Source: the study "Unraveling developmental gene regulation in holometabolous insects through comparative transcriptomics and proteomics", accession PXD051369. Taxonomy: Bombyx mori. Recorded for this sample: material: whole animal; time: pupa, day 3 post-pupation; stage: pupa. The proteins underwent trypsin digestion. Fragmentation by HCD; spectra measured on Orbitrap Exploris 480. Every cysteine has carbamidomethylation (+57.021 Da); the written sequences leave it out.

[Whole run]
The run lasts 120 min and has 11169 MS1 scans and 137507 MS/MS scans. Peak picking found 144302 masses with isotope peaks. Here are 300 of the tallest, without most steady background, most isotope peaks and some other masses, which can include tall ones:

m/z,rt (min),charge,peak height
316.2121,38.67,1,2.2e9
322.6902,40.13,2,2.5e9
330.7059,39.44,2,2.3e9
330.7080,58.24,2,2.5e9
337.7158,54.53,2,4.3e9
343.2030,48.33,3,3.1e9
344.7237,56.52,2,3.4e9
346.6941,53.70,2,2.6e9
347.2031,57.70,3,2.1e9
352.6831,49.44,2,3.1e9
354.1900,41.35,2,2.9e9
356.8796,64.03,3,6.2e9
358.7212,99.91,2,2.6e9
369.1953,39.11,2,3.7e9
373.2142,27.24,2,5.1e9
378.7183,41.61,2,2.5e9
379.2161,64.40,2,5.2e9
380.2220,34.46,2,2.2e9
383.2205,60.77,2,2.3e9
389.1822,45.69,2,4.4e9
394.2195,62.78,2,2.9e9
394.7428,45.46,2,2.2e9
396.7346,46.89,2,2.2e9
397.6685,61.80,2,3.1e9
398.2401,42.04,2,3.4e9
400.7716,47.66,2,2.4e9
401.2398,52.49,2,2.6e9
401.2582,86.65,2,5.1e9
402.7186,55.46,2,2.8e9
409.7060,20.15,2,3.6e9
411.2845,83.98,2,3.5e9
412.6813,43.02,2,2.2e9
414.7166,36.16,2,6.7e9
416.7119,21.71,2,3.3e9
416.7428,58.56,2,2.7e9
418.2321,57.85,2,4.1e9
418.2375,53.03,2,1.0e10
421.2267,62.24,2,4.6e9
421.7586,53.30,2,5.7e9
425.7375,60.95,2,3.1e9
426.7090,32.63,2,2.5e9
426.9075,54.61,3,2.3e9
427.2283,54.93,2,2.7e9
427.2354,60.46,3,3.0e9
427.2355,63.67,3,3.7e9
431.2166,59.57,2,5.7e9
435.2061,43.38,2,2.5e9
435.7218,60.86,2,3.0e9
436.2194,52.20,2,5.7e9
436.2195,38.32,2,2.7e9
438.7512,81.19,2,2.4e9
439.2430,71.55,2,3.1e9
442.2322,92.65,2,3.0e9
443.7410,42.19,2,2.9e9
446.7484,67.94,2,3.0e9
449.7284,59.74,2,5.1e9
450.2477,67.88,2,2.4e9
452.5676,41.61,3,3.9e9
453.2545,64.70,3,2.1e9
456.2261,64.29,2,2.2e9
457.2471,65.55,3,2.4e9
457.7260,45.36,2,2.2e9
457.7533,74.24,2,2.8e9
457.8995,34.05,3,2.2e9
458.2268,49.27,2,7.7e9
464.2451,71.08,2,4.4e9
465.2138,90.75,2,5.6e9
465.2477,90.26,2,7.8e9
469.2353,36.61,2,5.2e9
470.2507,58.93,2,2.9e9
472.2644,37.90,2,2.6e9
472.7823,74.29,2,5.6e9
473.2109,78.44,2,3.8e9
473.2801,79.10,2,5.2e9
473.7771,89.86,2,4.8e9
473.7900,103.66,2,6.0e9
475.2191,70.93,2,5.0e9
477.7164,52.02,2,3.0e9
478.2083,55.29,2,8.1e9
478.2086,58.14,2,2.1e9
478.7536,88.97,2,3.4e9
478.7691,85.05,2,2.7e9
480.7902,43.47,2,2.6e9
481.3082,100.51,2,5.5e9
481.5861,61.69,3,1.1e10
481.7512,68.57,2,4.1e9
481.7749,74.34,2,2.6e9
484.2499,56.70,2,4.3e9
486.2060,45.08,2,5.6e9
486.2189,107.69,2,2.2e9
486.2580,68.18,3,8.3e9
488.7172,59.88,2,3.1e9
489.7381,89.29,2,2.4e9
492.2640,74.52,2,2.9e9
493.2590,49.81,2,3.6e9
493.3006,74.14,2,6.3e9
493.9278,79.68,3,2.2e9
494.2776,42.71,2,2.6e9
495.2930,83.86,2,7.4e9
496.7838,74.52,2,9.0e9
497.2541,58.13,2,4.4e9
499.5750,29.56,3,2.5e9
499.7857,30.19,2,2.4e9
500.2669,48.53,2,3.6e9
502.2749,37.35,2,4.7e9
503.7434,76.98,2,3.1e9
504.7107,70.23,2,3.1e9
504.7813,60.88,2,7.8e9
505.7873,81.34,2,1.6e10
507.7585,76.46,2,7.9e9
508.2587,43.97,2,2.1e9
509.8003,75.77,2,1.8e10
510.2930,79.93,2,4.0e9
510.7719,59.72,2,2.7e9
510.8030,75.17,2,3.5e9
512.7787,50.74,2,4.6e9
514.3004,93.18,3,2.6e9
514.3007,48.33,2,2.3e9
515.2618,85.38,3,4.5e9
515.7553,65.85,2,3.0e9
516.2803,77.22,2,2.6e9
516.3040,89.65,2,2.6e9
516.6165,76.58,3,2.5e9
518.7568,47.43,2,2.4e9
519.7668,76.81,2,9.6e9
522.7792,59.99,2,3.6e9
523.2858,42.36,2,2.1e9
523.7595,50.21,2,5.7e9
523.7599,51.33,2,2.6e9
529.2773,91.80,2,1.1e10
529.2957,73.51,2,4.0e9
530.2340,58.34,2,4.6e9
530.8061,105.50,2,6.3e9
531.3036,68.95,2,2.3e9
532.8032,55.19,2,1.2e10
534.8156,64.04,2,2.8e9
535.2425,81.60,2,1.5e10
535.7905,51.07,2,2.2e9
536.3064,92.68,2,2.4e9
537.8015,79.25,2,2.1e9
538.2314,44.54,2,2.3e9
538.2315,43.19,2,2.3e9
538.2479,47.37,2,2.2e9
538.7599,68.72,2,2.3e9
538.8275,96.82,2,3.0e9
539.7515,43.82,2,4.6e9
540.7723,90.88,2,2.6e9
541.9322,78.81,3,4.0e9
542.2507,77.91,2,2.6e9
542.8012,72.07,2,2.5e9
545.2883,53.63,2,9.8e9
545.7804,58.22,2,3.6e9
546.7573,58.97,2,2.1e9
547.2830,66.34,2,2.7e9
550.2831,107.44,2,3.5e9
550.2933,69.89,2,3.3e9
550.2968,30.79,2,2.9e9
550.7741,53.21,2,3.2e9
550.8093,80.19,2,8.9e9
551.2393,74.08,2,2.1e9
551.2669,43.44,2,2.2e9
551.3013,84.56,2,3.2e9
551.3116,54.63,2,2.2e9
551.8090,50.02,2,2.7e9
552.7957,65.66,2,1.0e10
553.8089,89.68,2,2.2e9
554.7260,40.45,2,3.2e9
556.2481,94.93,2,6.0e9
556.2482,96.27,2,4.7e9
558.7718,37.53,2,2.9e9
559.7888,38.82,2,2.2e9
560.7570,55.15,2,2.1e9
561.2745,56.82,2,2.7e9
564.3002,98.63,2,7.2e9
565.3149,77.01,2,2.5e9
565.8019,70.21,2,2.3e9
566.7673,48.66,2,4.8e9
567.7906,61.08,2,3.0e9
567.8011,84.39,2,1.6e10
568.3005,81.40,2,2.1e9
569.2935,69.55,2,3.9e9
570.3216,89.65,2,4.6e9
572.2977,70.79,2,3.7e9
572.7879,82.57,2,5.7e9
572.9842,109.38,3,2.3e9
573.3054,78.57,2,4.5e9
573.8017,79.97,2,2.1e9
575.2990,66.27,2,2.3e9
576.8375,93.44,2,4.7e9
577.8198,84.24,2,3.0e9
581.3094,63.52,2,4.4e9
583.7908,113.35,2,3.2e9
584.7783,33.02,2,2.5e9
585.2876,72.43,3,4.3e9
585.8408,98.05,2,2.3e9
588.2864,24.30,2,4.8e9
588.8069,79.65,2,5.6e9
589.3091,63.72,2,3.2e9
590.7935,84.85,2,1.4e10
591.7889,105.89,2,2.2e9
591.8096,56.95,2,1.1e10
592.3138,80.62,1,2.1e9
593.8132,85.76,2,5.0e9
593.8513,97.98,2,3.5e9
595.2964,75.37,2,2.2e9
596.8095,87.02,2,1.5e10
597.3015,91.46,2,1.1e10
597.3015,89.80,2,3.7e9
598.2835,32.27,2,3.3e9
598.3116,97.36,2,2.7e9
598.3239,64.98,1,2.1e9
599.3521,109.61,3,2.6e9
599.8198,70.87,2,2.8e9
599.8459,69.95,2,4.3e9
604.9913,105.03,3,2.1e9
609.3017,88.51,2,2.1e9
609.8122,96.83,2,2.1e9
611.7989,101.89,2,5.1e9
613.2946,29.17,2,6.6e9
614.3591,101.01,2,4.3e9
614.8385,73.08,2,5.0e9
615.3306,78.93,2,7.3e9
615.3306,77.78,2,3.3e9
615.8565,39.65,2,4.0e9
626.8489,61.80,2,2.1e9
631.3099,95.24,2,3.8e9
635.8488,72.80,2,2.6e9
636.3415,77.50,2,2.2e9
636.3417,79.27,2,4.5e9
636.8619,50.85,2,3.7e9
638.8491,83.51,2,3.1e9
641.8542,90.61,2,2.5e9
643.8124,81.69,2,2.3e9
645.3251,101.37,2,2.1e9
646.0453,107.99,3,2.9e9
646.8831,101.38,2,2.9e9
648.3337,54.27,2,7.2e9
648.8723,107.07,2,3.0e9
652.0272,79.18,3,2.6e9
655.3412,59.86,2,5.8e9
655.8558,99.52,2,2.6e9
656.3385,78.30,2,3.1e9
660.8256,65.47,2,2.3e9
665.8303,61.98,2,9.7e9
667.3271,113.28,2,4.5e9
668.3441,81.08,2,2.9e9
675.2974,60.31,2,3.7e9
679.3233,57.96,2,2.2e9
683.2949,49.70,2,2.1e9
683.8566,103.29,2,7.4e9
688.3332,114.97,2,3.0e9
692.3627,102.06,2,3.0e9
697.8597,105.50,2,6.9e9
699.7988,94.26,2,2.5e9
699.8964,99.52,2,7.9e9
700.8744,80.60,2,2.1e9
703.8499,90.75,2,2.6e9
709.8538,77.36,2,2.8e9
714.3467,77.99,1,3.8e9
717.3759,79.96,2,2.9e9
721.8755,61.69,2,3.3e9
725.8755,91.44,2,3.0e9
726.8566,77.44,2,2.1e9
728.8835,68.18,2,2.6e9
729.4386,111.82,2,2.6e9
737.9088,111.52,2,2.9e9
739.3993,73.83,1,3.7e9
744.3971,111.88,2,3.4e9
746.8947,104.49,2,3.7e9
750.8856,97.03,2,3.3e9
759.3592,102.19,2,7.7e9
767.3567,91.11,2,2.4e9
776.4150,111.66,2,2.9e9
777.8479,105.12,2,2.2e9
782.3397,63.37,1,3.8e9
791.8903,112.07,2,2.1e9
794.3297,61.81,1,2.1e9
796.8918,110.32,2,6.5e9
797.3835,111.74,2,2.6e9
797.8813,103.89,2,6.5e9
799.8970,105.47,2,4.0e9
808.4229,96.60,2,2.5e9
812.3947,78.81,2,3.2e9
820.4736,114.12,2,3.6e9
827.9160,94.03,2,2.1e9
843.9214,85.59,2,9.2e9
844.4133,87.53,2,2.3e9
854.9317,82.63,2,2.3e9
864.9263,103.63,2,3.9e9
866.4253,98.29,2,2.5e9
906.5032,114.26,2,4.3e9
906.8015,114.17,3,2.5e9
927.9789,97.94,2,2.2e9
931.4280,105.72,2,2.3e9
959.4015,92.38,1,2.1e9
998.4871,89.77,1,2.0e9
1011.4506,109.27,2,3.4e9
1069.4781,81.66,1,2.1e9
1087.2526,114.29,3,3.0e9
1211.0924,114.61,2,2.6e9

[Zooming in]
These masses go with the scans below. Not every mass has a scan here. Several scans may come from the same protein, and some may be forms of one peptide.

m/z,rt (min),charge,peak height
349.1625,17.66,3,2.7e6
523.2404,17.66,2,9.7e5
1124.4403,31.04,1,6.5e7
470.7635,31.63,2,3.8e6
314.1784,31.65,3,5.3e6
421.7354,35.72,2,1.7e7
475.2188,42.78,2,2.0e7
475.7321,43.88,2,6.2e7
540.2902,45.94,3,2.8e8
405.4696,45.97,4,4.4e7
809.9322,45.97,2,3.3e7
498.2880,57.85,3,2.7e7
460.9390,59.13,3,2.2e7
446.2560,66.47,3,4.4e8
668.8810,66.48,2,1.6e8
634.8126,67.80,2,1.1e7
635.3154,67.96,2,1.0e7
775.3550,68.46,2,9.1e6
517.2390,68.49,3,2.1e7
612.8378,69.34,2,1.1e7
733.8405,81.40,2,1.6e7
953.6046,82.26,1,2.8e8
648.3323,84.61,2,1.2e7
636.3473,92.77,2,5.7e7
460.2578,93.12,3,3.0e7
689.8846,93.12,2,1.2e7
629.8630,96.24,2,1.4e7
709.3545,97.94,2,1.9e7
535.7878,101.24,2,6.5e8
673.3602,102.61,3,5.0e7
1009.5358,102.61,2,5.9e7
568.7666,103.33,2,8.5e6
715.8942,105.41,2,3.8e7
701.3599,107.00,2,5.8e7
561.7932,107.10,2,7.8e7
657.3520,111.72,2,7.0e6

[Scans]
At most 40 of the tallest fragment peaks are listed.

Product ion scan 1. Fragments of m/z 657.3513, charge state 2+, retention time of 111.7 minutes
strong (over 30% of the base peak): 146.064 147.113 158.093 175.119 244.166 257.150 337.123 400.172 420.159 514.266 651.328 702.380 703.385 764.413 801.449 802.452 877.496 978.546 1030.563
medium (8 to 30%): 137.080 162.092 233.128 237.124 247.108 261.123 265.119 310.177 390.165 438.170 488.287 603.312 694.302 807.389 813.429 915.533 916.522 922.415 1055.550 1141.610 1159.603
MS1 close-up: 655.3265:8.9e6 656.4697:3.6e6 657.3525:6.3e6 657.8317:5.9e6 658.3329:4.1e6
Fragment assignments: y_1-NH3 at 158.093 | y_1 at 175.119 | a_2 at 257.150 | b_3 at 400.172 | y_4 at 488.287 | y_5 at 603.312 | y_6 at 702.380 | y_7 at 801.449
Top candidate: [Acetyl]-LEDLVVDVVDR (prob. 0.85)
Source protein: Asparagine--tRNA ligase, cytoplasmic (A0A8R2AHG8)

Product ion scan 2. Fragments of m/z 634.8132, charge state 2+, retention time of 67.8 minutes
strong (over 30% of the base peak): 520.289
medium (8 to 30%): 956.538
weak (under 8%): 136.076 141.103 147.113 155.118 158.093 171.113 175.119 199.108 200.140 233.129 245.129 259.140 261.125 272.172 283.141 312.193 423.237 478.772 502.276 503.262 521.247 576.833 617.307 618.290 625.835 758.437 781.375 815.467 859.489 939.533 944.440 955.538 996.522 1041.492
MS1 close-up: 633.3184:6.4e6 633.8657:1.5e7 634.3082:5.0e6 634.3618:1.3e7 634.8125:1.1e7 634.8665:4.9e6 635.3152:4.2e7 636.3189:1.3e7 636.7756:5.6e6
Fragment assignments: immonium Y at 136.076 | y_1 at 147.113 | a_2 at 200.140 | y_8²⁺ at 521.247 | b_5-H2O at 617.307 | b_5-NH3 at 618.290 | y_6 at 781.375 | y_7 at 944.440 | y_8 at 1041.492
Top candidate: NIPYFEETQK (prob. 0.90)
Source protein: Very-long-chain (3R)-3-hydroxyacyl-CoA dehydratase (101746115, A0A8R2AKG5)

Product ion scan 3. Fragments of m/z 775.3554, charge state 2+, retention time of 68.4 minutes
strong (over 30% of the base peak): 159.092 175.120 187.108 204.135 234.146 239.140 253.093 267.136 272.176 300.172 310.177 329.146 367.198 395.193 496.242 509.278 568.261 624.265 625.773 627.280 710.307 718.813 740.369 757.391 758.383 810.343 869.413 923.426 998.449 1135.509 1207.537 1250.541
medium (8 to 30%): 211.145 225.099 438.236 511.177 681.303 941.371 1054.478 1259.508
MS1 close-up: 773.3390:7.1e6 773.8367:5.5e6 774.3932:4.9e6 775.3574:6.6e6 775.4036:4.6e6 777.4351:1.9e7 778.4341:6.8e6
Fragment assignments: immonium W at 159.092 | int. DH-CO at 225.099 | int. DH at 253.093 | a_2 at 272.176 | b_2 at 300.172 | y_2 at 310.177 | y_3 at 367.198 | y_4 at 496.242 | int. DHEE at 511.177 | y_9²⁺ at 568.261 | y_10²⁺ at 625.773 | y_5 at 627.280 | b_5 at 681.303 | y_11-NH3²⁺ at 710.307 | y_11²⁺ at 718.813 | y_6 at 740.369 | b_6 at 810.343 | y_7 at 869.413 | b_7 at 923.426 | y_8 at 998.449 | b_8 at 1054.478 | y_9 at 1135.509 | y_10 at 1250.541
Top candidate: IWDHEELMEGYK (prob. 0.99)
Source protein: Asparagine--tRNA ligase, cytoplasmic (A0A8R2AHG8)

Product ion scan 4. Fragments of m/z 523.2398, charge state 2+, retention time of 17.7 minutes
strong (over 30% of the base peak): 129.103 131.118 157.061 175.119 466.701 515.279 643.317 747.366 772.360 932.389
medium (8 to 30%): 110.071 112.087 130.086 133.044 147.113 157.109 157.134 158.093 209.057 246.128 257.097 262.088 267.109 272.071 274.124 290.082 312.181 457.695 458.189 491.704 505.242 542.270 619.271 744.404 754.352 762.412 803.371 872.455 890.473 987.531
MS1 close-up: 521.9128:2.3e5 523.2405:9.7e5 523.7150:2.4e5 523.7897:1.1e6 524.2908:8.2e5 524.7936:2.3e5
Fragment assignments: immonium H at 110.071 | immonium R-NH3 at 112.087 | immonium C(cam) at 133.044 | y_1-H2O at 157.109 | y_1-NH3 at 158.093 | y_1 at 175.119 | a_2 at 246.128 | int. CE-CO at 262.088 | int. EH at 267.109 | int. CE-H2O at 272.071 | b_2 at 274.124 | int. CE at 290.082 | y_2 at 312.181 | y_7-H2O²⁺ at 457.695 | y_7-NH3²⁺ at 458.189 | y_7²⁺ at 466.701 | y_4 at 542.270 | y_5 at 643.317 | y_6-H2O at 754.352 | y_6 at 772.360 | y_7 at 932.389
Top candidate: ICETTEHR (prob. 0.99)
Source protein: Asparagine--tRNA ligase, cytoplasmic (A0A8R2AHG8)

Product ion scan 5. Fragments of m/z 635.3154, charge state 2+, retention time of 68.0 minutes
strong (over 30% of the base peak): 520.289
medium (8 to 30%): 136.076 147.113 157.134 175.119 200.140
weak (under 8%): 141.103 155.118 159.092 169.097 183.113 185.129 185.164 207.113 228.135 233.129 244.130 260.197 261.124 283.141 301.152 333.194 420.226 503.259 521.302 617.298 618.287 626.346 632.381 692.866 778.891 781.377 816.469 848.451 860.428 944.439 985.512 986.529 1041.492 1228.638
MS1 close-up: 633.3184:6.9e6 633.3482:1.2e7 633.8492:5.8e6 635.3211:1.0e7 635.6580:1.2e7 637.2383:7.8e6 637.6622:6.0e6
Fragment assignments: immonium Y at 136.076 | y_1 at 147.113 | a_2 at 200.140 | b_2 at 228.135 | y_6 at 781.377 | y_7 at 944.439 | y_8 at 1041.492
Top candidate: NIPYFEETQK via the M+1 peak (prob. 0.70)
Source protein: Very-long-chain (3R)-3-hydroxyacyl-CoA dehydratase (101746115, A0A8R2AKG5), if the peptide is right

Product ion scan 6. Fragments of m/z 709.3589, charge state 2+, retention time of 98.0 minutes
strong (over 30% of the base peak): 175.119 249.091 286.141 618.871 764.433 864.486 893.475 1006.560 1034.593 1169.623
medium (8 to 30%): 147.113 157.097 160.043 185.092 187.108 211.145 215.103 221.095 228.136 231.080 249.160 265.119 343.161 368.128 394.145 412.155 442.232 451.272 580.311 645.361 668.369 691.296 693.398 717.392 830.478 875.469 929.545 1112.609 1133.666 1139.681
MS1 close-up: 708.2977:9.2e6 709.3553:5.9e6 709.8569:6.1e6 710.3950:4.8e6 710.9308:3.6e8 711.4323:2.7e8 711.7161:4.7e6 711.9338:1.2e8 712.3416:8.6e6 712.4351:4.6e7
Fragment assignments: y_1 at 175.119 | b_2-CH4SO at 185.092 | a_2 at 221.095 | b_2-H2O at 231.080 | b_2 at 249.091 | int. TY at 265.119 | b_3-H2O at 394.145 | b_3 at 412.155 | y_3 at 451.272 | y_4 at 580.311 | y_5 at 693.398 | y_6 at 764.433 | y_7-H2O at 875.469 | y_7 at 893.475 | y_8 at 1006.560 | y_9 at 1169.623
Top candidate: M[Oxidation]TYIEAIEYLR (prob. 0.99)
Source protein: Asparagine--tRNA ligase, cytoplasmic (A0A8R2AHG8)

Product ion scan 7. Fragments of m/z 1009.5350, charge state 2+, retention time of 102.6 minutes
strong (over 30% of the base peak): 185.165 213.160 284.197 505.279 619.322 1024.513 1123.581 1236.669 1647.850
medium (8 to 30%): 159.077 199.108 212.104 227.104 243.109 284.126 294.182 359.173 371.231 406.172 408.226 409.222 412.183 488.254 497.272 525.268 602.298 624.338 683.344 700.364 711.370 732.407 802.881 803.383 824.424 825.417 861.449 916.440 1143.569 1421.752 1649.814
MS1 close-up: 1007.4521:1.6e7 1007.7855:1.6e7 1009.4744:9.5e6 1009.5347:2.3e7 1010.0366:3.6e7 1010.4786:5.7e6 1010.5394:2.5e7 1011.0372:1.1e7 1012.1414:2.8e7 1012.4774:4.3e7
Fragment assignments: int. AS at 159.077 | a_2 at 185.165 | int. PE-CO at 199.108 | int. NP at 212.104 | b_2 at 213.160 | int. PE at 227.104 | int. PEG at 284.126 | b_3 at 284.197 | y_2 at 294.182 | int. PNF at 359.173 | b_4 at 371.231 | y_3 at 408.226 | int. PEGQ at 412.183 | y_4-NH3 at 488.254 | y_4 at 505.279 | int. PEGQL at 525.268 | y_5-NH3 at 602.298 | y_5 at 619.322 | int. PEGQLV at 624.338 | y_12²⁺ at 711.370 | y_6 at 732.407 | y_14²⁺ at 824.424 | y_7 at 861.449 | y_8 at 1024.513 | y_9 at 1123.581 | y_10 at 1236.669 | y_12 at 1421.752 | y_14 at 1647.850
Top candidate: VLASPEGQLVYELNPNFK (prob. 0.99)
Source protein: Asparagine--tRNA ligase, cytoplasmic (A0A8R2AHG8)

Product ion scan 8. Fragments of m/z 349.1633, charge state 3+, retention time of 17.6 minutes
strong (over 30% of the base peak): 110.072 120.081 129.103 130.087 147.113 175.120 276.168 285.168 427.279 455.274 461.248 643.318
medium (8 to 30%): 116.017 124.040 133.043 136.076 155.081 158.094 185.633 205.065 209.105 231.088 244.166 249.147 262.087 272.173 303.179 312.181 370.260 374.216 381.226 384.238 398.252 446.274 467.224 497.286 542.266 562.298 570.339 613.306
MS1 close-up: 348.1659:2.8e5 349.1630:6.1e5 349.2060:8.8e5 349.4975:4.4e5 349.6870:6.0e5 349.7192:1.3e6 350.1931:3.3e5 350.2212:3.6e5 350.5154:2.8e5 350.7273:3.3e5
The same neutral mass as scan 4, in a different charge state and at about the same time. Shared peaks include scan 4's y_1, y_2, y_4 and y_5.
Fragment assignments: immonium H at 110.072 | immonium C(cam) at 133.043 | y_1-NH3 at 158.094 | y_1 at 175.120 | y_2 at 312.181 | y_4 at 542.266 | y_5 at 643.318
Top candidate: ICETTEHR (prob. 0.95)
Source protein: Asparagine--tRNA ligase, cytoplasmic (A0A8R2AHG8)

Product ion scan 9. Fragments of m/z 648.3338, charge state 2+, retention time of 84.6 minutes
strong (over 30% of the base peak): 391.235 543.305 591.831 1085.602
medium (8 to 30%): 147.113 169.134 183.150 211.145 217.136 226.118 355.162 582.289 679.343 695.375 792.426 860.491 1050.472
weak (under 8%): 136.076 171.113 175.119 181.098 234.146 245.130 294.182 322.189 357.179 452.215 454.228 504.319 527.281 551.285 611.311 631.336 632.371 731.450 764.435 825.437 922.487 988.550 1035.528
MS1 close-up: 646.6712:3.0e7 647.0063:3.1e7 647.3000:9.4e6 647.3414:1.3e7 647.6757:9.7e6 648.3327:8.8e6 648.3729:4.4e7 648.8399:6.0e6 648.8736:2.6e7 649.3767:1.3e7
Fragment assignments: immonium Y at 136.076 | y_1 at 147.113 | y_2 at 234.146 | y_5 at 611.311 | y_7 at 825.437 | y_8 at 922.487
Top candidate: EPFPTIYVDSK (prob. 0.90)
Source protein: Asparagine--tRNA ligase, cytoplasmic (A0A8R2AHG8)
Likely interfering peptide: IPPQEVQIPFK, charge 2, m/z 648.37; its peaks: b_2 at 211.145 | y_2 at 294.182 | y_3 at 391.235 | y_4 at 504.319 | y_6 at 731.450 | b_7 at 792.426 | y_7 at 860.491 | y_8 at 988.550 | y_9 at 1085.602

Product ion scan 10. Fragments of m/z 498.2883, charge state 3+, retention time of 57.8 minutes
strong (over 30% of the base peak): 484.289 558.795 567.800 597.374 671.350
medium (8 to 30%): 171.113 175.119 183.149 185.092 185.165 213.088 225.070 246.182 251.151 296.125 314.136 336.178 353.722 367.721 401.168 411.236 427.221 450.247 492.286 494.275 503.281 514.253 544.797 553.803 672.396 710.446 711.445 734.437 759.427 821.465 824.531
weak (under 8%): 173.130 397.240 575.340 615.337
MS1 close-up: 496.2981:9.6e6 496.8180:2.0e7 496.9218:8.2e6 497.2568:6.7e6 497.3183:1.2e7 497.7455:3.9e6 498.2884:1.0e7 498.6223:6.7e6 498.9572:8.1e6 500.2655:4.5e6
Fragment assignments: int. SP at 185.092 | y_2 at 246.182 | int. LH at 251.151 | int. PSE-H2O at 296.125 | int. PSE at 314.136 | b_6²⁺ at 367.721 | int. SPSE at 401.168 | b_7²⁺ at 411.236 | int. PSEI at 427.221 | b_4 at 484.289 | precursor-H2O³⁺ at 492.286 | b_9-H2O²⁺ at 494.275 | b_9²⁺ at 503.281 | y_10-H2O²⁺ at 553.803 | b_10-H2O²⁺ at 558.795 | b_10²⁺ at 567.800 | y_5 at 575.340 | b_5 at 597.374 | b_11-H2O²⁺ at 615.337 | y_6 at 672.396 | b_6 at 734.437 | y_7 at 759.427 | b_7 at 821.465
Top candidate: RVIDLHSPSEIVK (prob. 0.99)
Source protein: Small ribosomal subunit protein uS10 (RpS20, Q5UAM2)

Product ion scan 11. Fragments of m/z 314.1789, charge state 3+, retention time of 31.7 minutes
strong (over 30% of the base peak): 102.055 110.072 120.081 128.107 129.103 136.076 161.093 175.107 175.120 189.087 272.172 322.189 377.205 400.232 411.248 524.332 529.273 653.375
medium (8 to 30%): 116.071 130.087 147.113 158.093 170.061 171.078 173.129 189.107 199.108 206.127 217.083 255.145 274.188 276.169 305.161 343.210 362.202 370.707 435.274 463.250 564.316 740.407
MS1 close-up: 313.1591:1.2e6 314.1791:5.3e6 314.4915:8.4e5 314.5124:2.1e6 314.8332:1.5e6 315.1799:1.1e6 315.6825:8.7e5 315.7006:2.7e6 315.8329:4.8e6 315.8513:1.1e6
Fragment assignments: immonium E at 102.055 | immonium H at 110.072 | y_1-NH3 at 158.093 | a_2 at 173.129 | y_1 at 175.120 | y_3²⁺ at 206.127 | y_2 at 274.188 | y_6²⁺ at 370.707 | y_3 at 411.248 | y_4 at 524.332 | y_5 at 653.375 | y_6 at 740.407
Top candidate: VTSEIHVR (prob. 0.99)
Source protein: DNA replication licensing factor MCM2 (A0A8R2QSX5)

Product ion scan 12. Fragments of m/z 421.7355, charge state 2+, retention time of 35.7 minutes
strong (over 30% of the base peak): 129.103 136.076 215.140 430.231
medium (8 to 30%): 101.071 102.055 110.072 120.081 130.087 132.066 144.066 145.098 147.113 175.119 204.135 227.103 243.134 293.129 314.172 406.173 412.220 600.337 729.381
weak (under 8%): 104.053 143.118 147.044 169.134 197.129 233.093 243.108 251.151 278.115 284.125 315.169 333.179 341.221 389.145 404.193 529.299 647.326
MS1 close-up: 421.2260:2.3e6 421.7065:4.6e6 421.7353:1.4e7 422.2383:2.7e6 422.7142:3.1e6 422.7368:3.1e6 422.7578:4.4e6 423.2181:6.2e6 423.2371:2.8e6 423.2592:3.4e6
Fragment assignments: immonium E at 102.055 | y_1-H2O at 129.103 | y_1-NH3 at 130.087 | y_1 at 147.113 | int. VP-CO at 169.134 | int. VP at 197.129 | y_2 at 204.135 | a_2 at 215.140 | int. PE at 227.103 | b_2 at 243.134 | int. PEG at 284.125 | b_3 at 314.172 | y_3-H2O at 315.169 | y_3 at 333.179 | y_4-H2O at 412.220 | y_4 at 430.231 | y_5 at 529.299 | y_6 at 600.337 | y_7 at 729.381
Top candidate: LEAVPEGK (prob. 0.99)
Source protein: Asparagine--tRNA ligase, cytoplasmic (A0A8R2AHG8)

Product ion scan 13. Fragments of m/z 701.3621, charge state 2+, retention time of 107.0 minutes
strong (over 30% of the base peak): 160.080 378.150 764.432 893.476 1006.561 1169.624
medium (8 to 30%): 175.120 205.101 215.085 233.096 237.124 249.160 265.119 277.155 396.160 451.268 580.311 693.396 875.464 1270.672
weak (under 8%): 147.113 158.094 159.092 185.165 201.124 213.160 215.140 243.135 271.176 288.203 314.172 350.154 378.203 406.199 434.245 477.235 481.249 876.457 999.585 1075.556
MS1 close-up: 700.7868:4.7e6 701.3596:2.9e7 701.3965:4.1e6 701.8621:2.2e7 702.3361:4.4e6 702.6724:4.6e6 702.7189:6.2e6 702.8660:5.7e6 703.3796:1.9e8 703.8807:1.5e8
Relative to scan 6, the neutral mass is about 15.99 Da lighter. Recurring here: scan 6's y_1, y_3, y_4, y_5, y_6, y_7, y_8 and y_9. Shifted by that mass: that scan's b_2 to 233.096, b_3 to 396.160.
Fragment assignments: y_1-NH3 at 158.094 | y_1 at 175.120 | a_2 at 205.101 | b_2-H2O at 215.085 | int. IE-CO at 215.140 | b_2 at 233.096 | int. TY-CO at 237.124 | int. IE at 243.135 | int. YI-CO at 249.160 | int. TY at 265.119 | y_2-NH3 at 271.176 | int. YI at 277.155 | y_2 at 288.203 | int. IEA at 314.172 | b_3-H2O at 378.150 | int. TYI at 378.203 | b_3 at 396.160 | int. YIE at 406.199 | y_3-NH3 at 434.245 | y_3 at 451.268 | int. YIEA at 477.235 | y_4 at 580.311 | y_5 at 693.396 | y_6 at 764.432 | y_7-H2O at 875.464 | y_7-NH3 at 876.457 | y_7 at 893.476 | y_8 at 1006.561 | y_9 at 1169.624 | y_10 at 1270.672
Top candidate: MTYIEAIEYLR (prob. 0.99)
Source protein: Asparagine--tRNA ligase, cytoplasmic (A0A8R2AHG8)

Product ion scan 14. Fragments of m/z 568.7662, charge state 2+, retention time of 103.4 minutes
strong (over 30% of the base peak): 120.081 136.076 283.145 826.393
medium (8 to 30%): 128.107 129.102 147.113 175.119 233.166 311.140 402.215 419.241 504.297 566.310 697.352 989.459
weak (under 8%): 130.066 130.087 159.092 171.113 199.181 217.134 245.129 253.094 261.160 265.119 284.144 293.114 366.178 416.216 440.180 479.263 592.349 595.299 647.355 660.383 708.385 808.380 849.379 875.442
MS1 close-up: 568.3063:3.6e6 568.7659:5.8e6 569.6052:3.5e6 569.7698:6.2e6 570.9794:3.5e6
Fragment assignments: immonium F at 120.081 | immonium Y at 136.076 | y_1 at 175.119 | int. FP-CO at 217.134 | int. FP at 245.129 | int. YE-CO at 265.119 | a_2 at 283.145 | int. YE at 293.114 | b_2 at 311.140 | y_3-NH3 at 402.215 | y_3 at 419.241 | b_3 at 440.180 | y_4 at 566.310 | y_5 at 697.352 | y_6-H2O at 808.380 | y_6 at 826.393 | y_7 at 989.459
Top candidate: FYEMFPFR (prob. 0.99)
Source protein: phosphatidylserine decarboxylase (A0A8R2AJZ8)

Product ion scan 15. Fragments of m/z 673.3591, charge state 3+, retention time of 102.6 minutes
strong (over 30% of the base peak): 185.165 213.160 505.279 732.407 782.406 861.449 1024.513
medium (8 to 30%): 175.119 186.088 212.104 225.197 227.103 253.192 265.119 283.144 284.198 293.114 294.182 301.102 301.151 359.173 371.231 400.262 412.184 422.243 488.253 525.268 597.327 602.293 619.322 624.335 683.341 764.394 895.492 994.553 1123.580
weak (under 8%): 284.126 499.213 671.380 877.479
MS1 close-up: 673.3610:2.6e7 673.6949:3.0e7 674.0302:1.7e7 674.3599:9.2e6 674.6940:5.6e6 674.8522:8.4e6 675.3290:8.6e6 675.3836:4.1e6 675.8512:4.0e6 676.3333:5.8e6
Same neutral mass as scan 7, in a different charge state and at about the same time. Recurring here: scan 7's b_4, y_2, y_4, y_5, y_6, y_7, y_8 and y_9.
Fragment assignments: a_2 at 185.165 | int. GQ at 186.088 | int. NP at 212.104 | b_2 at 213.160 | int. PE at 227.103 | int. YE-CO at 265.119 | int. PEG at 284.126 | b_3 at 284.198 | int. YE at 293.114 | y_2 at 294.182 | int. PNF at 359.173 | b_4 at 371.231 | int. PEGQ at 412.184 | y_4-NH3 at 488.253 | y_4 at 505.279 | int. PEGQL at 525.268 | b_6 at 597.327 | y_5-NH3 at 602.293 | y_5 at 619.322 | int. PEGQLV at 624.335 | y_6 at 732.407 | b_8-H2O at 764.394 | b_8 at 782.406 | y_7 at 861.449 | b_9-H2O at 877.479 | b_9 at 895.492 | b_10 at 994.553 | y_8 at 1024.513 | y_9 at 1123.580
Top candidate: VLASPEGQLVYELNPNFK (prob. 0.99)
Source protein: Asparagine--tRNA ligase, cytoplasmic (A0A8R2AHG8)

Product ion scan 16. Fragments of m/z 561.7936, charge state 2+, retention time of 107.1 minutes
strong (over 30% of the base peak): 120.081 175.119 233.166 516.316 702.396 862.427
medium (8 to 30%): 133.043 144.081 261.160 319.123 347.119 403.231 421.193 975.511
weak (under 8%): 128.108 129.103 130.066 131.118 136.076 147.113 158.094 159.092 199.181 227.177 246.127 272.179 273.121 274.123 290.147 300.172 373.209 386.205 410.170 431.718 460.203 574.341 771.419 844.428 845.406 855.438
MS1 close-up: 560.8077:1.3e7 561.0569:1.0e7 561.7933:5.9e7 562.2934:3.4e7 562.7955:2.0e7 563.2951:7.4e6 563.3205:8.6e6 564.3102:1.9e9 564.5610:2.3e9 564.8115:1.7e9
Fragment assignments: immonium F at 120.081 | immonium C(cam) at 133.043 | y_1-NH3 at 158.094 | immonium W at 159.092 | y_1 at 175.119 | int. LL-CO at 199.181 | int. LL at 227.177 | a_2 at 233.166 | int. LC-CO at 246.127 | b_2 at 261.160 | int. WL-CO at 272.179 | y_2-NH3 at 273.121 | int. LC at 274.123 | y_2 at 290.147 | int. WL at 300.172 | int. CW-CO at 319.123 | int. CW at 347.119 | y_3-NH3 at 386.205 | y_3 at 403.231 | b_3 at 421.193 | y_6²⁺ at 431.718 | int. LCW at 460.203 | y_4 at 516.316 | y_5 at 702.396 | y_6-NH3 at 845.406 | y_6 at 862.427 | y_7 at 975.511
Top candidate: FLCWLLDR (prob. 0.99)
Source protein: Asparagine--tRNA ligase, cytoplasmic (A0A8R2AHG8)

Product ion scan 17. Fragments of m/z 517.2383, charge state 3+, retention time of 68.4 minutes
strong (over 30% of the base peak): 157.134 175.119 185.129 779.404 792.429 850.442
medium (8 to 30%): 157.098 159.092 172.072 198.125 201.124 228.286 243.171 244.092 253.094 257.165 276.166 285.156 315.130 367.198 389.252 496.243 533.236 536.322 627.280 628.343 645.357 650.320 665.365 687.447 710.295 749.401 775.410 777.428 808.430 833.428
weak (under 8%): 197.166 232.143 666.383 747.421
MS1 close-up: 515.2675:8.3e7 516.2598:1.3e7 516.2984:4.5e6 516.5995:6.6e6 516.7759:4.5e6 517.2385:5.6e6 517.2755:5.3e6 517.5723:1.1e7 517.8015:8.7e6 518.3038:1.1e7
The same neutral mass as scan 3, in a different charge state and at about the same time. Recurring here: scan 3's y_3, y_4 and y_5.
Fragment assignments: immonium W at 159.092 | y_3 at 367.198 | y_4 at 496.243 | y_5 at 627.280 | y_11-NH3²⁺ at 710.295
Top candidate: IWDHEELMEGYK (prob. 0.90)
Source protein: Asparagine--tRNA ligase, cytoplasmic (A0A8R2AHG8)

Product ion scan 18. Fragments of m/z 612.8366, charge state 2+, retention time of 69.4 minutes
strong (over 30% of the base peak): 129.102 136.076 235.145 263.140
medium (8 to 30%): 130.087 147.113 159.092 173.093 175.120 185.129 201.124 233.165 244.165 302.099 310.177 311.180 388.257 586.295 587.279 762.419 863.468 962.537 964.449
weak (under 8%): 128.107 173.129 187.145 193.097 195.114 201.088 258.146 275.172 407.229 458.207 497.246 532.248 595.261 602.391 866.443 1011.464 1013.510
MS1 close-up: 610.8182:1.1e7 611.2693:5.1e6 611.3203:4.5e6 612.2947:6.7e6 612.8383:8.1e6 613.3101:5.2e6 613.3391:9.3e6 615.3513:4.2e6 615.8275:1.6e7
Fragment assignments: y_1-H2O at 129.102 | y_1-NH3 at 130.087 | immonium Y at 136.076 | y_1 at 147.113 | int. VT-CO at 173.129 | int. VT at 201.124 | a_2 at 235.145 | y_2-NH3 at 258.146 | b_2 at 263.140 | y_2 at 275.172 | y_3 at 388.257 | y_5 at 602.391 | y_6 at 762.419 | y_7 at 863.468 | y_8 at 962.537
Top candidate: YVVTCTILQK (prob. 0.99)
Source protein: Dynein molecular motor protein light chain 1 (100101194, A3QVU8)

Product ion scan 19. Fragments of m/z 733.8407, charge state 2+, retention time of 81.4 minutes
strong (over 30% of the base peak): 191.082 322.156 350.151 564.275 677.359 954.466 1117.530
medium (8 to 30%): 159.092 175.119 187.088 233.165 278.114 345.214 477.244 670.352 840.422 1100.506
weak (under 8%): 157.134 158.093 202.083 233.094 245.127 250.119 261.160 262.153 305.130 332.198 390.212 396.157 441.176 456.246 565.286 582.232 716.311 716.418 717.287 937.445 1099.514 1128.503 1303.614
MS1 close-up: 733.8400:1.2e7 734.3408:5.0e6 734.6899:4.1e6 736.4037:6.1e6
Fragment assignments: y_1-NH3 at 158.093 | immonium W at 159.092 | y_1 at 175.119 | y_2-NH3 at 245.127 | int. YN-CO at 250.119 | y_2 at 262.153 | int. YN at 278.114 | a_2 at 322.156 | b_2 at 350.151 | y_3 at 390.212 | int. YNY at 441.176 | y_4 at 477.244 | y_5 at 564.275 | y_6 at 677.359 | y_7 at 840.422 | y_8-NH3 at 937.445 | y_8 at 954.466 | y_9-H2O at 1099.514 | y_9-NH3 at 1100.506 | y_9 at 1117.530 | y_10 at 1303.614
Top candidate: YWYNYLSSQSR (prob. 0.99)
Source protein: BOS complex subunit NCLN (A0A8R1WPS8)

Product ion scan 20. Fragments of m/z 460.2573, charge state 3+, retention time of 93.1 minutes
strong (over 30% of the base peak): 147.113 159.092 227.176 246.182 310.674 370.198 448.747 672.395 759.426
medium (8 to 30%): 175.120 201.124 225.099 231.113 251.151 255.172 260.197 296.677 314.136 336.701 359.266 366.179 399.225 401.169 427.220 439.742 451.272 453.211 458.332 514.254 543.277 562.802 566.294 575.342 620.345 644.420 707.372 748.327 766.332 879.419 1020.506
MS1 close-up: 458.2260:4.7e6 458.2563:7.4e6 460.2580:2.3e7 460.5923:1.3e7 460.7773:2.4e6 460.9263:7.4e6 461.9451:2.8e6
Compared with scan 10, the neutral mass is about 114.09 Da lighter. The peaks in common include scan 10's y_2, y_5, y_6 and y_7. Shifted by that mass, divided by the ion's charge: that scan's b_4 to 370.198 (b_3 here), b_6 to 620.345 (b_5 here), b_6²⁺ to 310.674 (b_5²⁺ here), b_7 to 707.372 (b_6 here).
Fragment assignments: y_1 at 147.113 | int. HS at 225.099 | a_2 at 227.176 | y_2 at 246.182 | int. LH at 251.151 | b_2 at 255.172 | b_5²⁺ at 310.674 | int. PSE at 314.136 | y_6²⁺ at 336.701 | y_3 at 359.266 | int. DLH at 366.179 | b_3 at 370.198 | int. SPSE at 401.169 | int. PSEI at 427.220 | y_8-H2O²⁺ at 439.742 | y_8²⁺ at 448.747 | int. DLHS at 453.211 | y_10²⁺ at 562.802 | y_5 at 575.342 | b_5 at 620.345 | y_6 at 672.395 | b_6 at 707.372 | y_7 at 759.426 | b_9 at 1020.506
Top candidate: [Acetyl]-VIDLHSPSEIVK (prob. 0.90)
Source protein: Small ribosomal subunit protein uS10 (RpS20, Q5UAM2)

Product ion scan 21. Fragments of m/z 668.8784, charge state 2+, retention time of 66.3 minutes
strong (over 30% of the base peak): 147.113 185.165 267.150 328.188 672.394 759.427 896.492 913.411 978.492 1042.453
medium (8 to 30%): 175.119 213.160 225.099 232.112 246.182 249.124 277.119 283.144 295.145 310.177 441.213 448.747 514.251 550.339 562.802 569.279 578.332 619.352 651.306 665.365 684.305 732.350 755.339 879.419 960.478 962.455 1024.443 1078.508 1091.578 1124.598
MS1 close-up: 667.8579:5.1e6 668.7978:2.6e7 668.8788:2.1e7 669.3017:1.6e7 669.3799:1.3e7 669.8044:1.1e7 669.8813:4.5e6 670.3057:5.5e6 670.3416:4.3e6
Compared with scan 20, this peptide measures about 42.01 Da lighter. Recurring here: scan 20's y_1, y_2, y_6, y_7, y_8²⁺ and y_10²⁺. Moved by the same mass: that scan's b_2 to 213.160, b_3 to 328.188, b_5 to 578.332, b_6 to 665.365, b_9 to 978.492.
Fragment assignments: y_1 at 147.113 | a_2 at 185.165 | b_2 at 213.160 | int. HS at 225.099 | y_2 at 246.182 | b_3-H2O at 310.177 | b_3 at 328.188 | y_8²⁺ at 448.747 | a_5 at 550.339 | y_10²⁺ at 562.802 | b_5 at 578.332 | b_6 at 665.365 | y_6 at 672.394 | y_7 at 759.427 | y_8 at 896.492 | b_9-H2O at 960.478 | b_9 at 978.492 | b_10 at 1091.578 | y_10 at 1124.598
Top candidate: VIDLHSPSEIVK (prob. 0.99)
Source protein: Small ribosomal subunit protein uS10 (RpS20, Q5UAM2)
Likely interfering peptide: FFEGTADQMYK, charge 2, m/z 668.79; its peaks: b_2 at 295.145 | y_4 at 569.279 | y_5 at 684.305 | y_6 at 755.339 | y_8 at 913.411 | y_9 at 1042.453

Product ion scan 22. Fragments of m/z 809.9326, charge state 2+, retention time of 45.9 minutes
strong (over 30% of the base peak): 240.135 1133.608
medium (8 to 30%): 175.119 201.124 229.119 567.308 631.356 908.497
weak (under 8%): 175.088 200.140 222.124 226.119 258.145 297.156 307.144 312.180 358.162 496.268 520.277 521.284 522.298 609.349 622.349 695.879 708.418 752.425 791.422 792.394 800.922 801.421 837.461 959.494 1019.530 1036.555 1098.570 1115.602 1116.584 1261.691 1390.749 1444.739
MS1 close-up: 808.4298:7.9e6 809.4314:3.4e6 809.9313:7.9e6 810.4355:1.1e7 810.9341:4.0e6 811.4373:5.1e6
Fragment assignments: y_1 at 175.119 | a_2 at 201.124 | int. PQ at 226.119 | b_2 at 229.119 | int. EK-H2O at 240.135 | int. EK at 258.145 | int. PQA at 297.156 | y_2 at 312.180 | b_3 at 358.162 | y_10²⁺ at 567.308 | y_5 at 609.349 | y_11-H2O²⁺ at 622.349 | y_11²⁺ at 631.356 | y_12²⁺ at 695.879 | y_6 at 708.418 | y_13²⁺ at 752.425 | precursor-H2O²⁺ at 800.922 | precursor-NH3²⁺ at 801.421 | y_7 at 837.461 | y_8 at 908.497 | y_9-NH3 at 1019.530 | y_9 at 1036.555 | y_10-H2O at 1115.602 | y_10-NH3 at 1116.584 | y_10 at 1133.608 | y_12 at 1390.749 | b_13 at 1444.739
Top candidate: DIEKPQAEVSPIHR (prob. 0.99)
Source protein: Small ribosomal subunit protein uS10 (RpS20, Q5UAM2)

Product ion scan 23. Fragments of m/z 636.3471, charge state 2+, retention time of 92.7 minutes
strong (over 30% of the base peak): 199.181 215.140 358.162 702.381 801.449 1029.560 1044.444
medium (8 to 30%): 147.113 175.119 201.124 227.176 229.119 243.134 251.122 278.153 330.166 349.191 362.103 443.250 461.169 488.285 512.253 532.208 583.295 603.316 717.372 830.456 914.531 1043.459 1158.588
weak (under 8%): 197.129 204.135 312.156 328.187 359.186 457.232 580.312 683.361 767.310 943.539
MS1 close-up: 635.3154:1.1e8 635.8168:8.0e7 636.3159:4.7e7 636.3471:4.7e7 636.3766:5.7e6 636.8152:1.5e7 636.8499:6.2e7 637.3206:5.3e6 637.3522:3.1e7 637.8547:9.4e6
Compared with scan 1, this peptide measures about 42.01 Da lighter. The peaks in common include scan 1's y_1, y_4, y_5, y_6 and y_7. Shifted by that mass: that scan's b_3 to 358.162.
Fragment assignments: y_1 at 175.119 | int. DL-CO at 201.124 | a_2 at 215.140 | int. DL at 229.119 | b_2 at 243.134 | int. DLV at 328.187 | a_3 at 330.166 | b_3 at 358.162 | y_4 at 488.285 | y_5 at 603.316 | y_6 at 702.381 | y_7 at 801.449 | y_8 at 914.531 | y_9 at 1029.560
Top candidate: LEDLVVDVVDR (prob. 0.99)
Source protein: Asparagine--tRNA ligase, cytoplasmic (A0A8R2AHG8)
Likely interfering peptide: LIDDMVAYAMK, charge 2, m/z 635.31; its peaks: y_1 at 147.113 | b_2 at 227.176 | y_2 at 278.153 | y_3 at 349.191 | b_4 at 457.232 | y_4 at 512.253 | y_5 at 583.295 | y_9 at 1043.459

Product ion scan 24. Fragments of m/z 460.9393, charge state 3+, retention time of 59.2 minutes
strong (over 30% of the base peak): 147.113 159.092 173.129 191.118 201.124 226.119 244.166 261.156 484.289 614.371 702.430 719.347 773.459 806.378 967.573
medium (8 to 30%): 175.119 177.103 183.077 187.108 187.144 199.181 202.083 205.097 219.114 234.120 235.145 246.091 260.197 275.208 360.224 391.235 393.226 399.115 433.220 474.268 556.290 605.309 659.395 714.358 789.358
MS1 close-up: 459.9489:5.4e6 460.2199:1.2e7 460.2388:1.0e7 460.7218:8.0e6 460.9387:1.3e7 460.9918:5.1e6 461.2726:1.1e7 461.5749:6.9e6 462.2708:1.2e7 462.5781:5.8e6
Fragment assignments: y_1 at 147.113 | immonium W at 159.092 | a_2 at 187.144 | y_2 at 260.197 | y_8²⁺ at 484.289 | y_5 at 614.371 | y_8 at 967.573
Top candidate: LTAQPQKPAWLK (prob. 0.70)
Source protein: Very-long-chain (3R)-3-hydroxyacyl-CoA dehydratase (101746115, A0A8R2AKG5), if the peptide is right

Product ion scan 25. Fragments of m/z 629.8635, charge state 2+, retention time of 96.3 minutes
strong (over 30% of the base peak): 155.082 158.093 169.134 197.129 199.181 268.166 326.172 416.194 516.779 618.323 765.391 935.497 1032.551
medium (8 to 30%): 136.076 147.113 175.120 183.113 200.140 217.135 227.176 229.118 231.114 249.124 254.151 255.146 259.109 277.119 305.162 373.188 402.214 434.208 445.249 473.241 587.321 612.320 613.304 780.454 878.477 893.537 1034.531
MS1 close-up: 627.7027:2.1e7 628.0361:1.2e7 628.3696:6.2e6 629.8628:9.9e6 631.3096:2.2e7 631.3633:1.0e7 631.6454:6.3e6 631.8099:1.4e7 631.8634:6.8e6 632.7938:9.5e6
Fragment assignments: y_1-NH3 at 158.093 | y_1 at 175.120 | a_2 at 199.181 | b_2 at 227.176 | int. IPG at 268.166 | y_9²⁺ at 516.779 | y_5 at 618.323 | y_6 at 765.391 | y_7 at 878.477 | y_8 at 935.497 | y_9 at 1032.551
Top candidate: LIPGLFTVNER (prob. 0.98)
Source protein: phosphatidylserine decarboxylase (A0A8R2AJZ8)

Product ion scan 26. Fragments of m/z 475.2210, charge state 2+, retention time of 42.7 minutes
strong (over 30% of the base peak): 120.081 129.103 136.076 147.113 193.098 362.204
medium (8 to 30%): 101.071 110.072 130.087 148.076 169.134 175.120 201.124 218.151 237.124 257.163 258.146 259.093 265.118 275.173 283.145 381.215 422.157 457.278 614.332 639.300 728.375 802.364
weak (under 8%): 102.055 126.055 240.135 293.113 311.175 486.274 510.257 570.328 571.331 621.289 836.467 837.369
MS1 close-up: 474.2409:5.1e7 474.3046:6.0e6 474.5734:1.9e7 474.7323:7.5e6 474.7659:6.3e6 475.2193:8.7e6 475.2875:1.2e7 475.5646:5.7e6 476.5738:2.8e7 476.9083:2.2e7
Fragment assignments: immonium E at 102.055 | immonium F at 120.081 | y_1-H2O at 129.103 | y_1-NH3 at 130.087 | immonium Y at 136.076 | y_1 at 147.113 | y_2-NH3 at 201.124 | y_2 at 218.151 | int. EE at 259.093 | int. YE-CO at 265.118 | a_2 at 283.145 | int. YE at 293.113 | y_3 at 381.215 | int. YEE at 422.157 | y_4 at 510.257 | y_5-H2O at 621.289 | y_5 at 639.300 | y_6 at 802.364
Top candidate: FYEEYAK (prob. 0.99)
Source protein: BOS complex subunit NCLN (A0A8R1WPS8)

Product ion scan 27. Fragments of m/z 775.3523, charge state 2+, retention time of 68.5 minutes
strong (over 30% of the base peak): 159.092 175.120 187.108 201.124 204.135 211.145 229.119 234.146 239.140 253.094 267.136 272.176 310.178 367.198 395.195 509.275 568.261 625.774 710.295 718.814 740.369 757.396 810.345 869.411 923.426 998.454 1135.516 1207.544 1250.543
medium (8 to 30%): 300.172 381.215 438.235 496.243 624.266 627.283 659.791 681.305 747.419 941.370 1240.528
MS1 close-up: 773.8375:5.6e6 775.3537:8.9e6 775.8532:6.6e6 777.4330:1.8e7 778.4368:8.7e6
The same neutral mass as scan 17, in a different charge state and at about the same time. Recurring here: scan 17's y_3, y_4 and y_5.
Fragment assignments: immonium W at 159.092 | int. DH at 253.094 | a_2 at 272.176 | b_2 at 300.172 | y_2 at 310.178 | y_3 at 367.198 | y_4 at 496.243 | y_9²⁺ at 568.261 | y_10²⁺ at 625.774 | y_5 at 627.283 | b_5 at 681.305 | y_11-NH3²⁺ at 710.295 | y_11²⁺ at 718.814 | y_6 at 740.369 | b_6 at 810.345 | y_7 at 869.411 | b_7 at 923.426 | y_8 at 998.454 | y_9 at 1135.516 | b_10 at 1240.528 | y_10 at 1250.543
Top candidate: IWDHEELMEGYK (prob. 0.99)
Source protein: Asparagine--tRNA ligase, cytoplasmic (A0A8R2AHG8)

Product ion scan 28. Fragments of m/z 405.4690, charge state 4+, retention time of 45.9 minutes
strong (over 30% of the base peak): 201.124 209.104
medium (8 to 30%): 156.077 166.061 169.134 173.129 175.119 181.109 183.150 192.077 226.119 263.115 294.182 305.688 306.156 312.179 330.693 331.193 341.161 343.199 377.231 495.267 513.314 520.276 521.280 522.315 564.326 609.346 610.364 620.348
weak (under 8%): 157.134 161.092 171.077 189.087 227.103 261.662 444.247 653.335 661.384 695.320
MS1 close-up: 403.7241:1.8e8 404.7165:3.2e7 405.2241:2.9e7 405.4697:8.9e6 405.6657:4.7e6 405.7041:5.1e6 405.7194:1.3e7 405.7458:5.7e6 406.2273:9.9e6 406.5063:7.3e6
Same neutral mass as scan 22, in a different charge state and at about the same time. Recurring here: that scan's y_1, y_2 and y_5.
Fragment assignments: y_1 at 175.119 | a_2 at 201.124 | y_4²⁺ at 261.662 | y_2 at 312.179 | y_4 at 522.315 | y_5 at 609.346
Top candidate: DIEKPQAEVSPIHR (prob. 0.90)
Source protein: Small ribosomal subunit protein uS10 (RpS20, Q5UAM2)

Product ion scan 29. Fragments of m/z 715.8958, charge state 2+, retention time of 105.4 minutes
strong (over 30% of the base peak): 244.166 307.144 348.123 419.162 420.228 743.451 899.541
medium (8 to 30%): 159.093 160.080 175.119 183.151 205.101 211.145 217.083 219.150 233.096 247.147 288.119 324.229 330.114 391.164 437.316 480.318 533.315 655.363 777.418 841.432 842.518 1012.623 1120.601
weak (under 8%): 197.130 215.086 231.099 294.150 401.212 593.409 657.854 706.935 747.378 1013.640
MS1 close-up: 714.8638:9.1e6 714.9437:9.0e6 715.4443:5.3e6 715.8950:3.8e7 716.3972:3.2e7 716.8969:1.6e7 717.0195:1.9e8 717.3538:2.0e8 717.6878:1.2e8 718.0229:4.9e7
Fragment assignments: int. PI-CO at 183.151 | int. VP at 197.130 | a_2 at 205.101 | int. PI at 211.145 | b_2-H2O at 215.086 | int. TD at 217.083 | b_2 at 233.096 | int. TDA at 288.119 | y_2 at 307.144 | int. PIL at 324.229 | b_3-H2O at 330.114 | b_3 at 348.123 | a_4 at 391.164 | b_4 at 419.162 | y_3 at 420.228 | int. PILL at 437.316 | y_4 at 533.315 | y_6 at 743.451 | y_7 at 842.518 | y_8 at 899.541 | y_9 at 1012.623
Top candidate: MTDAIGVPILLCK (prob. 0.90)
Source protein: Asparagine--tRNA ligase, cytoplasmic (A0A8R2AHG8)

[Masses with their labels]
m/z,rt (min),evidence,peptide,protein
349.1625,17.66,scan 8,ICETTEHR,"Asparagine--tRNA ligase, cytoplasmic (A0A8R2AHG8)"
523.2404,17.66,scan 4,ICETTEHR,"Asparagine--tRNA ligase, cytoplasmic (A0A8R2AHG8)"
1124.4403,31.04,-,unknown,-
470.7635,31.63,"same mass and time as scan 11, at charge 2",VTSEIHVR,DNA replication licensing factor MCM2 (A0A8R2QSX5)
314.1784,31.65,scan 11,VTSEIHVR,DNA replication licensing factor MCM2 (A0A8R2QSX5)
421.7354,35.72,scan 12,LEAVPEGK,"Asparagine--tRNA ligase, cytoplasmic (A0A8R2AHG8)"
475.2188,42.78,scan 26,FYEEYAK,BOS complex subunit NCLN (A0A8R1WPS8)
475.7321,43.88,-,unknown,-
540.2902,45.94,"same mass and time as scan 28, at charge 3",DIEKPQAEVSPIHR,RpS20
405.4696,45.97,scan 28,DIEKPQAEVSPIHR,RpS20
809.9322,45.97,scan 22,DIEKPQAEVSPIHR,RpS20
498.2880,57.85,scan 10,RVIDLHSPSEIVK,RpS20
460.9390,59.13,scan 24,LTAQPQKPAWLK (uncertain),"Very-long-chain (3R)-3-hydroxyacyl-CoA dehydratase (A0A8R2AKG5), if the peptide is right"
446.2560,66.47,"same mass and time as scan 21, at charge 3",VIDLHSPSEIVK,RpS20
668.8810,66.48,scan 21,VIDLHSPSEIVK,RpS20
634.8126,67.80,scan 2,NIPYFEETQK,Very-long-chain (3R)-3-hydroxyacyl-CoA dehydratase (A0A8R2AKG5)
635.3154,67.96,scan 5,NIPYFEETQK via the M+1 peak (uncertain),"Very-long-chain (3R)-3-hydroxyacyl-CoA dehydratase (A0A8R2AKG5), if the peptide is right"
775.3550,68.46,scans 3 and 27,IWDHEELMEGYK,"Asparagine--tRNA ligase, cytoplasmic (A0A8R2AHG8)"
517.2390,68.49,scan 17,IWDHEELMEGYK,"Asparagine--tRNA ligase, cytoplasmic (A0A8R2AHG8)"
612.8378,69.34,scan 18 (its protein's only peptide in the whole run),YVVTCTILQK,Dynein molecular motor protein light chain 1 (A3QVU8) (rests on one peptide)
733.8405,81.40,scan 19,YWYNYLSSQSR,BOS complex subunit NCLN (A0A8R1WPS8)
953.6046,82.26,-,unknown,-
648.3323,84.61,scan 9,EPFPTIYVDSK,"Asparagine--tRNA ligase, cytoplasmic (A0A8R2AHG8)"
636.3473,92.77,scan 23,LEDLVVDVVDR,"Asparagine--tRNA ligase, cytoplasmic (A0A8R2AHG8)"
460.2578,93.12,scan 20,[Acetyl]-VIDLHSPSEIVK,RpS20
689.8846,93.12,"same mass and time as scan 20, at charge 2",[Acetyl]-VIDLHSPSEIVK,RpS20
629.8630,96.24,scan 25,LIPGLFTVNER,phosphatidylserine decarboxylase (A0A8R2AJZ8)
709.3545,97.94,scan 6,M[Oxidation]TYIEAIEYLR,"Asparagine--tRNA ligase, cytoplasmic (A0A8R2AHG8)"
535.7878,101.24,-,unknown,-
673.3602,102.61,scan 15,VLASPEGQLVYELNPNFK,"Asparagine--tRNA ligase, cytoplasmic (A0A8R2AHG8)"
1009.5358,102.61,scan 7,VLASPEGQLVYELNPNFK,"Asparagine--tRNA ligase, cytoplasmic (A0A8R2AHG8)"
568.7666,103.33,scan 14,FYEMFPFR,phosphatidylserine decarboxylase (A0A8R2AJZ8)
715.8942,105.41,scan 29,MTDAIGVPILLCK,"Asparagine--tRNA ligase, cytoplasmic (A0A8R2AHG8)"
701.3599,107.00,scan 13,MTYIEAIEYLR,"Asparagine--tRNA ligase, cytoplasmic (A0A8R2AHG8)"
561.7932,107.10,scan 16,FLCWLLDR,"Asparagine--tRNA ligase, cytoplasmic (A0A8R2AHG8)"
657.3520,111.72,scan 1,[Acetyl]-LEDLVVDVVDR,"Asparagine--tRNA ligase, cytoplasmic (A0A8R2AHG8)"

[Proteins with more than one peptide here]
- Scans 1, 3, 4, 6, 7, 8, 9, 12, 13, 15, 16, 17, 23, 27 and 29: 9 peptides of Asparagine--tRNA ligase, cytoplasmic (A0A8R2AHG8). These scans cover residues 45-55, 123-130, 191-198, 360-388, 397-407, 433-445, 485-496 and 529-536 of its 554 residues.
- Scans 10, 20, 21, 22 and 28: 3 peptides of Small ribosomal subunit protein uS10 (RpS20, Q5UAM2). These scans cover residues 10-23 and 91-103 of its 123 residues.
- Scans 14 and 25: 2 peptides of phosphatidylserine decarboxylase (A0A8R2AJZ8). These scans cover residues 88-95 and 264-274 of its 378 residues.
- Scans 19 and 26: 2 peptides of BOS complex subunit NCLN (A0A8R1WPS8). These scans cover residues 437-447 and 533-539 of its 548 residues.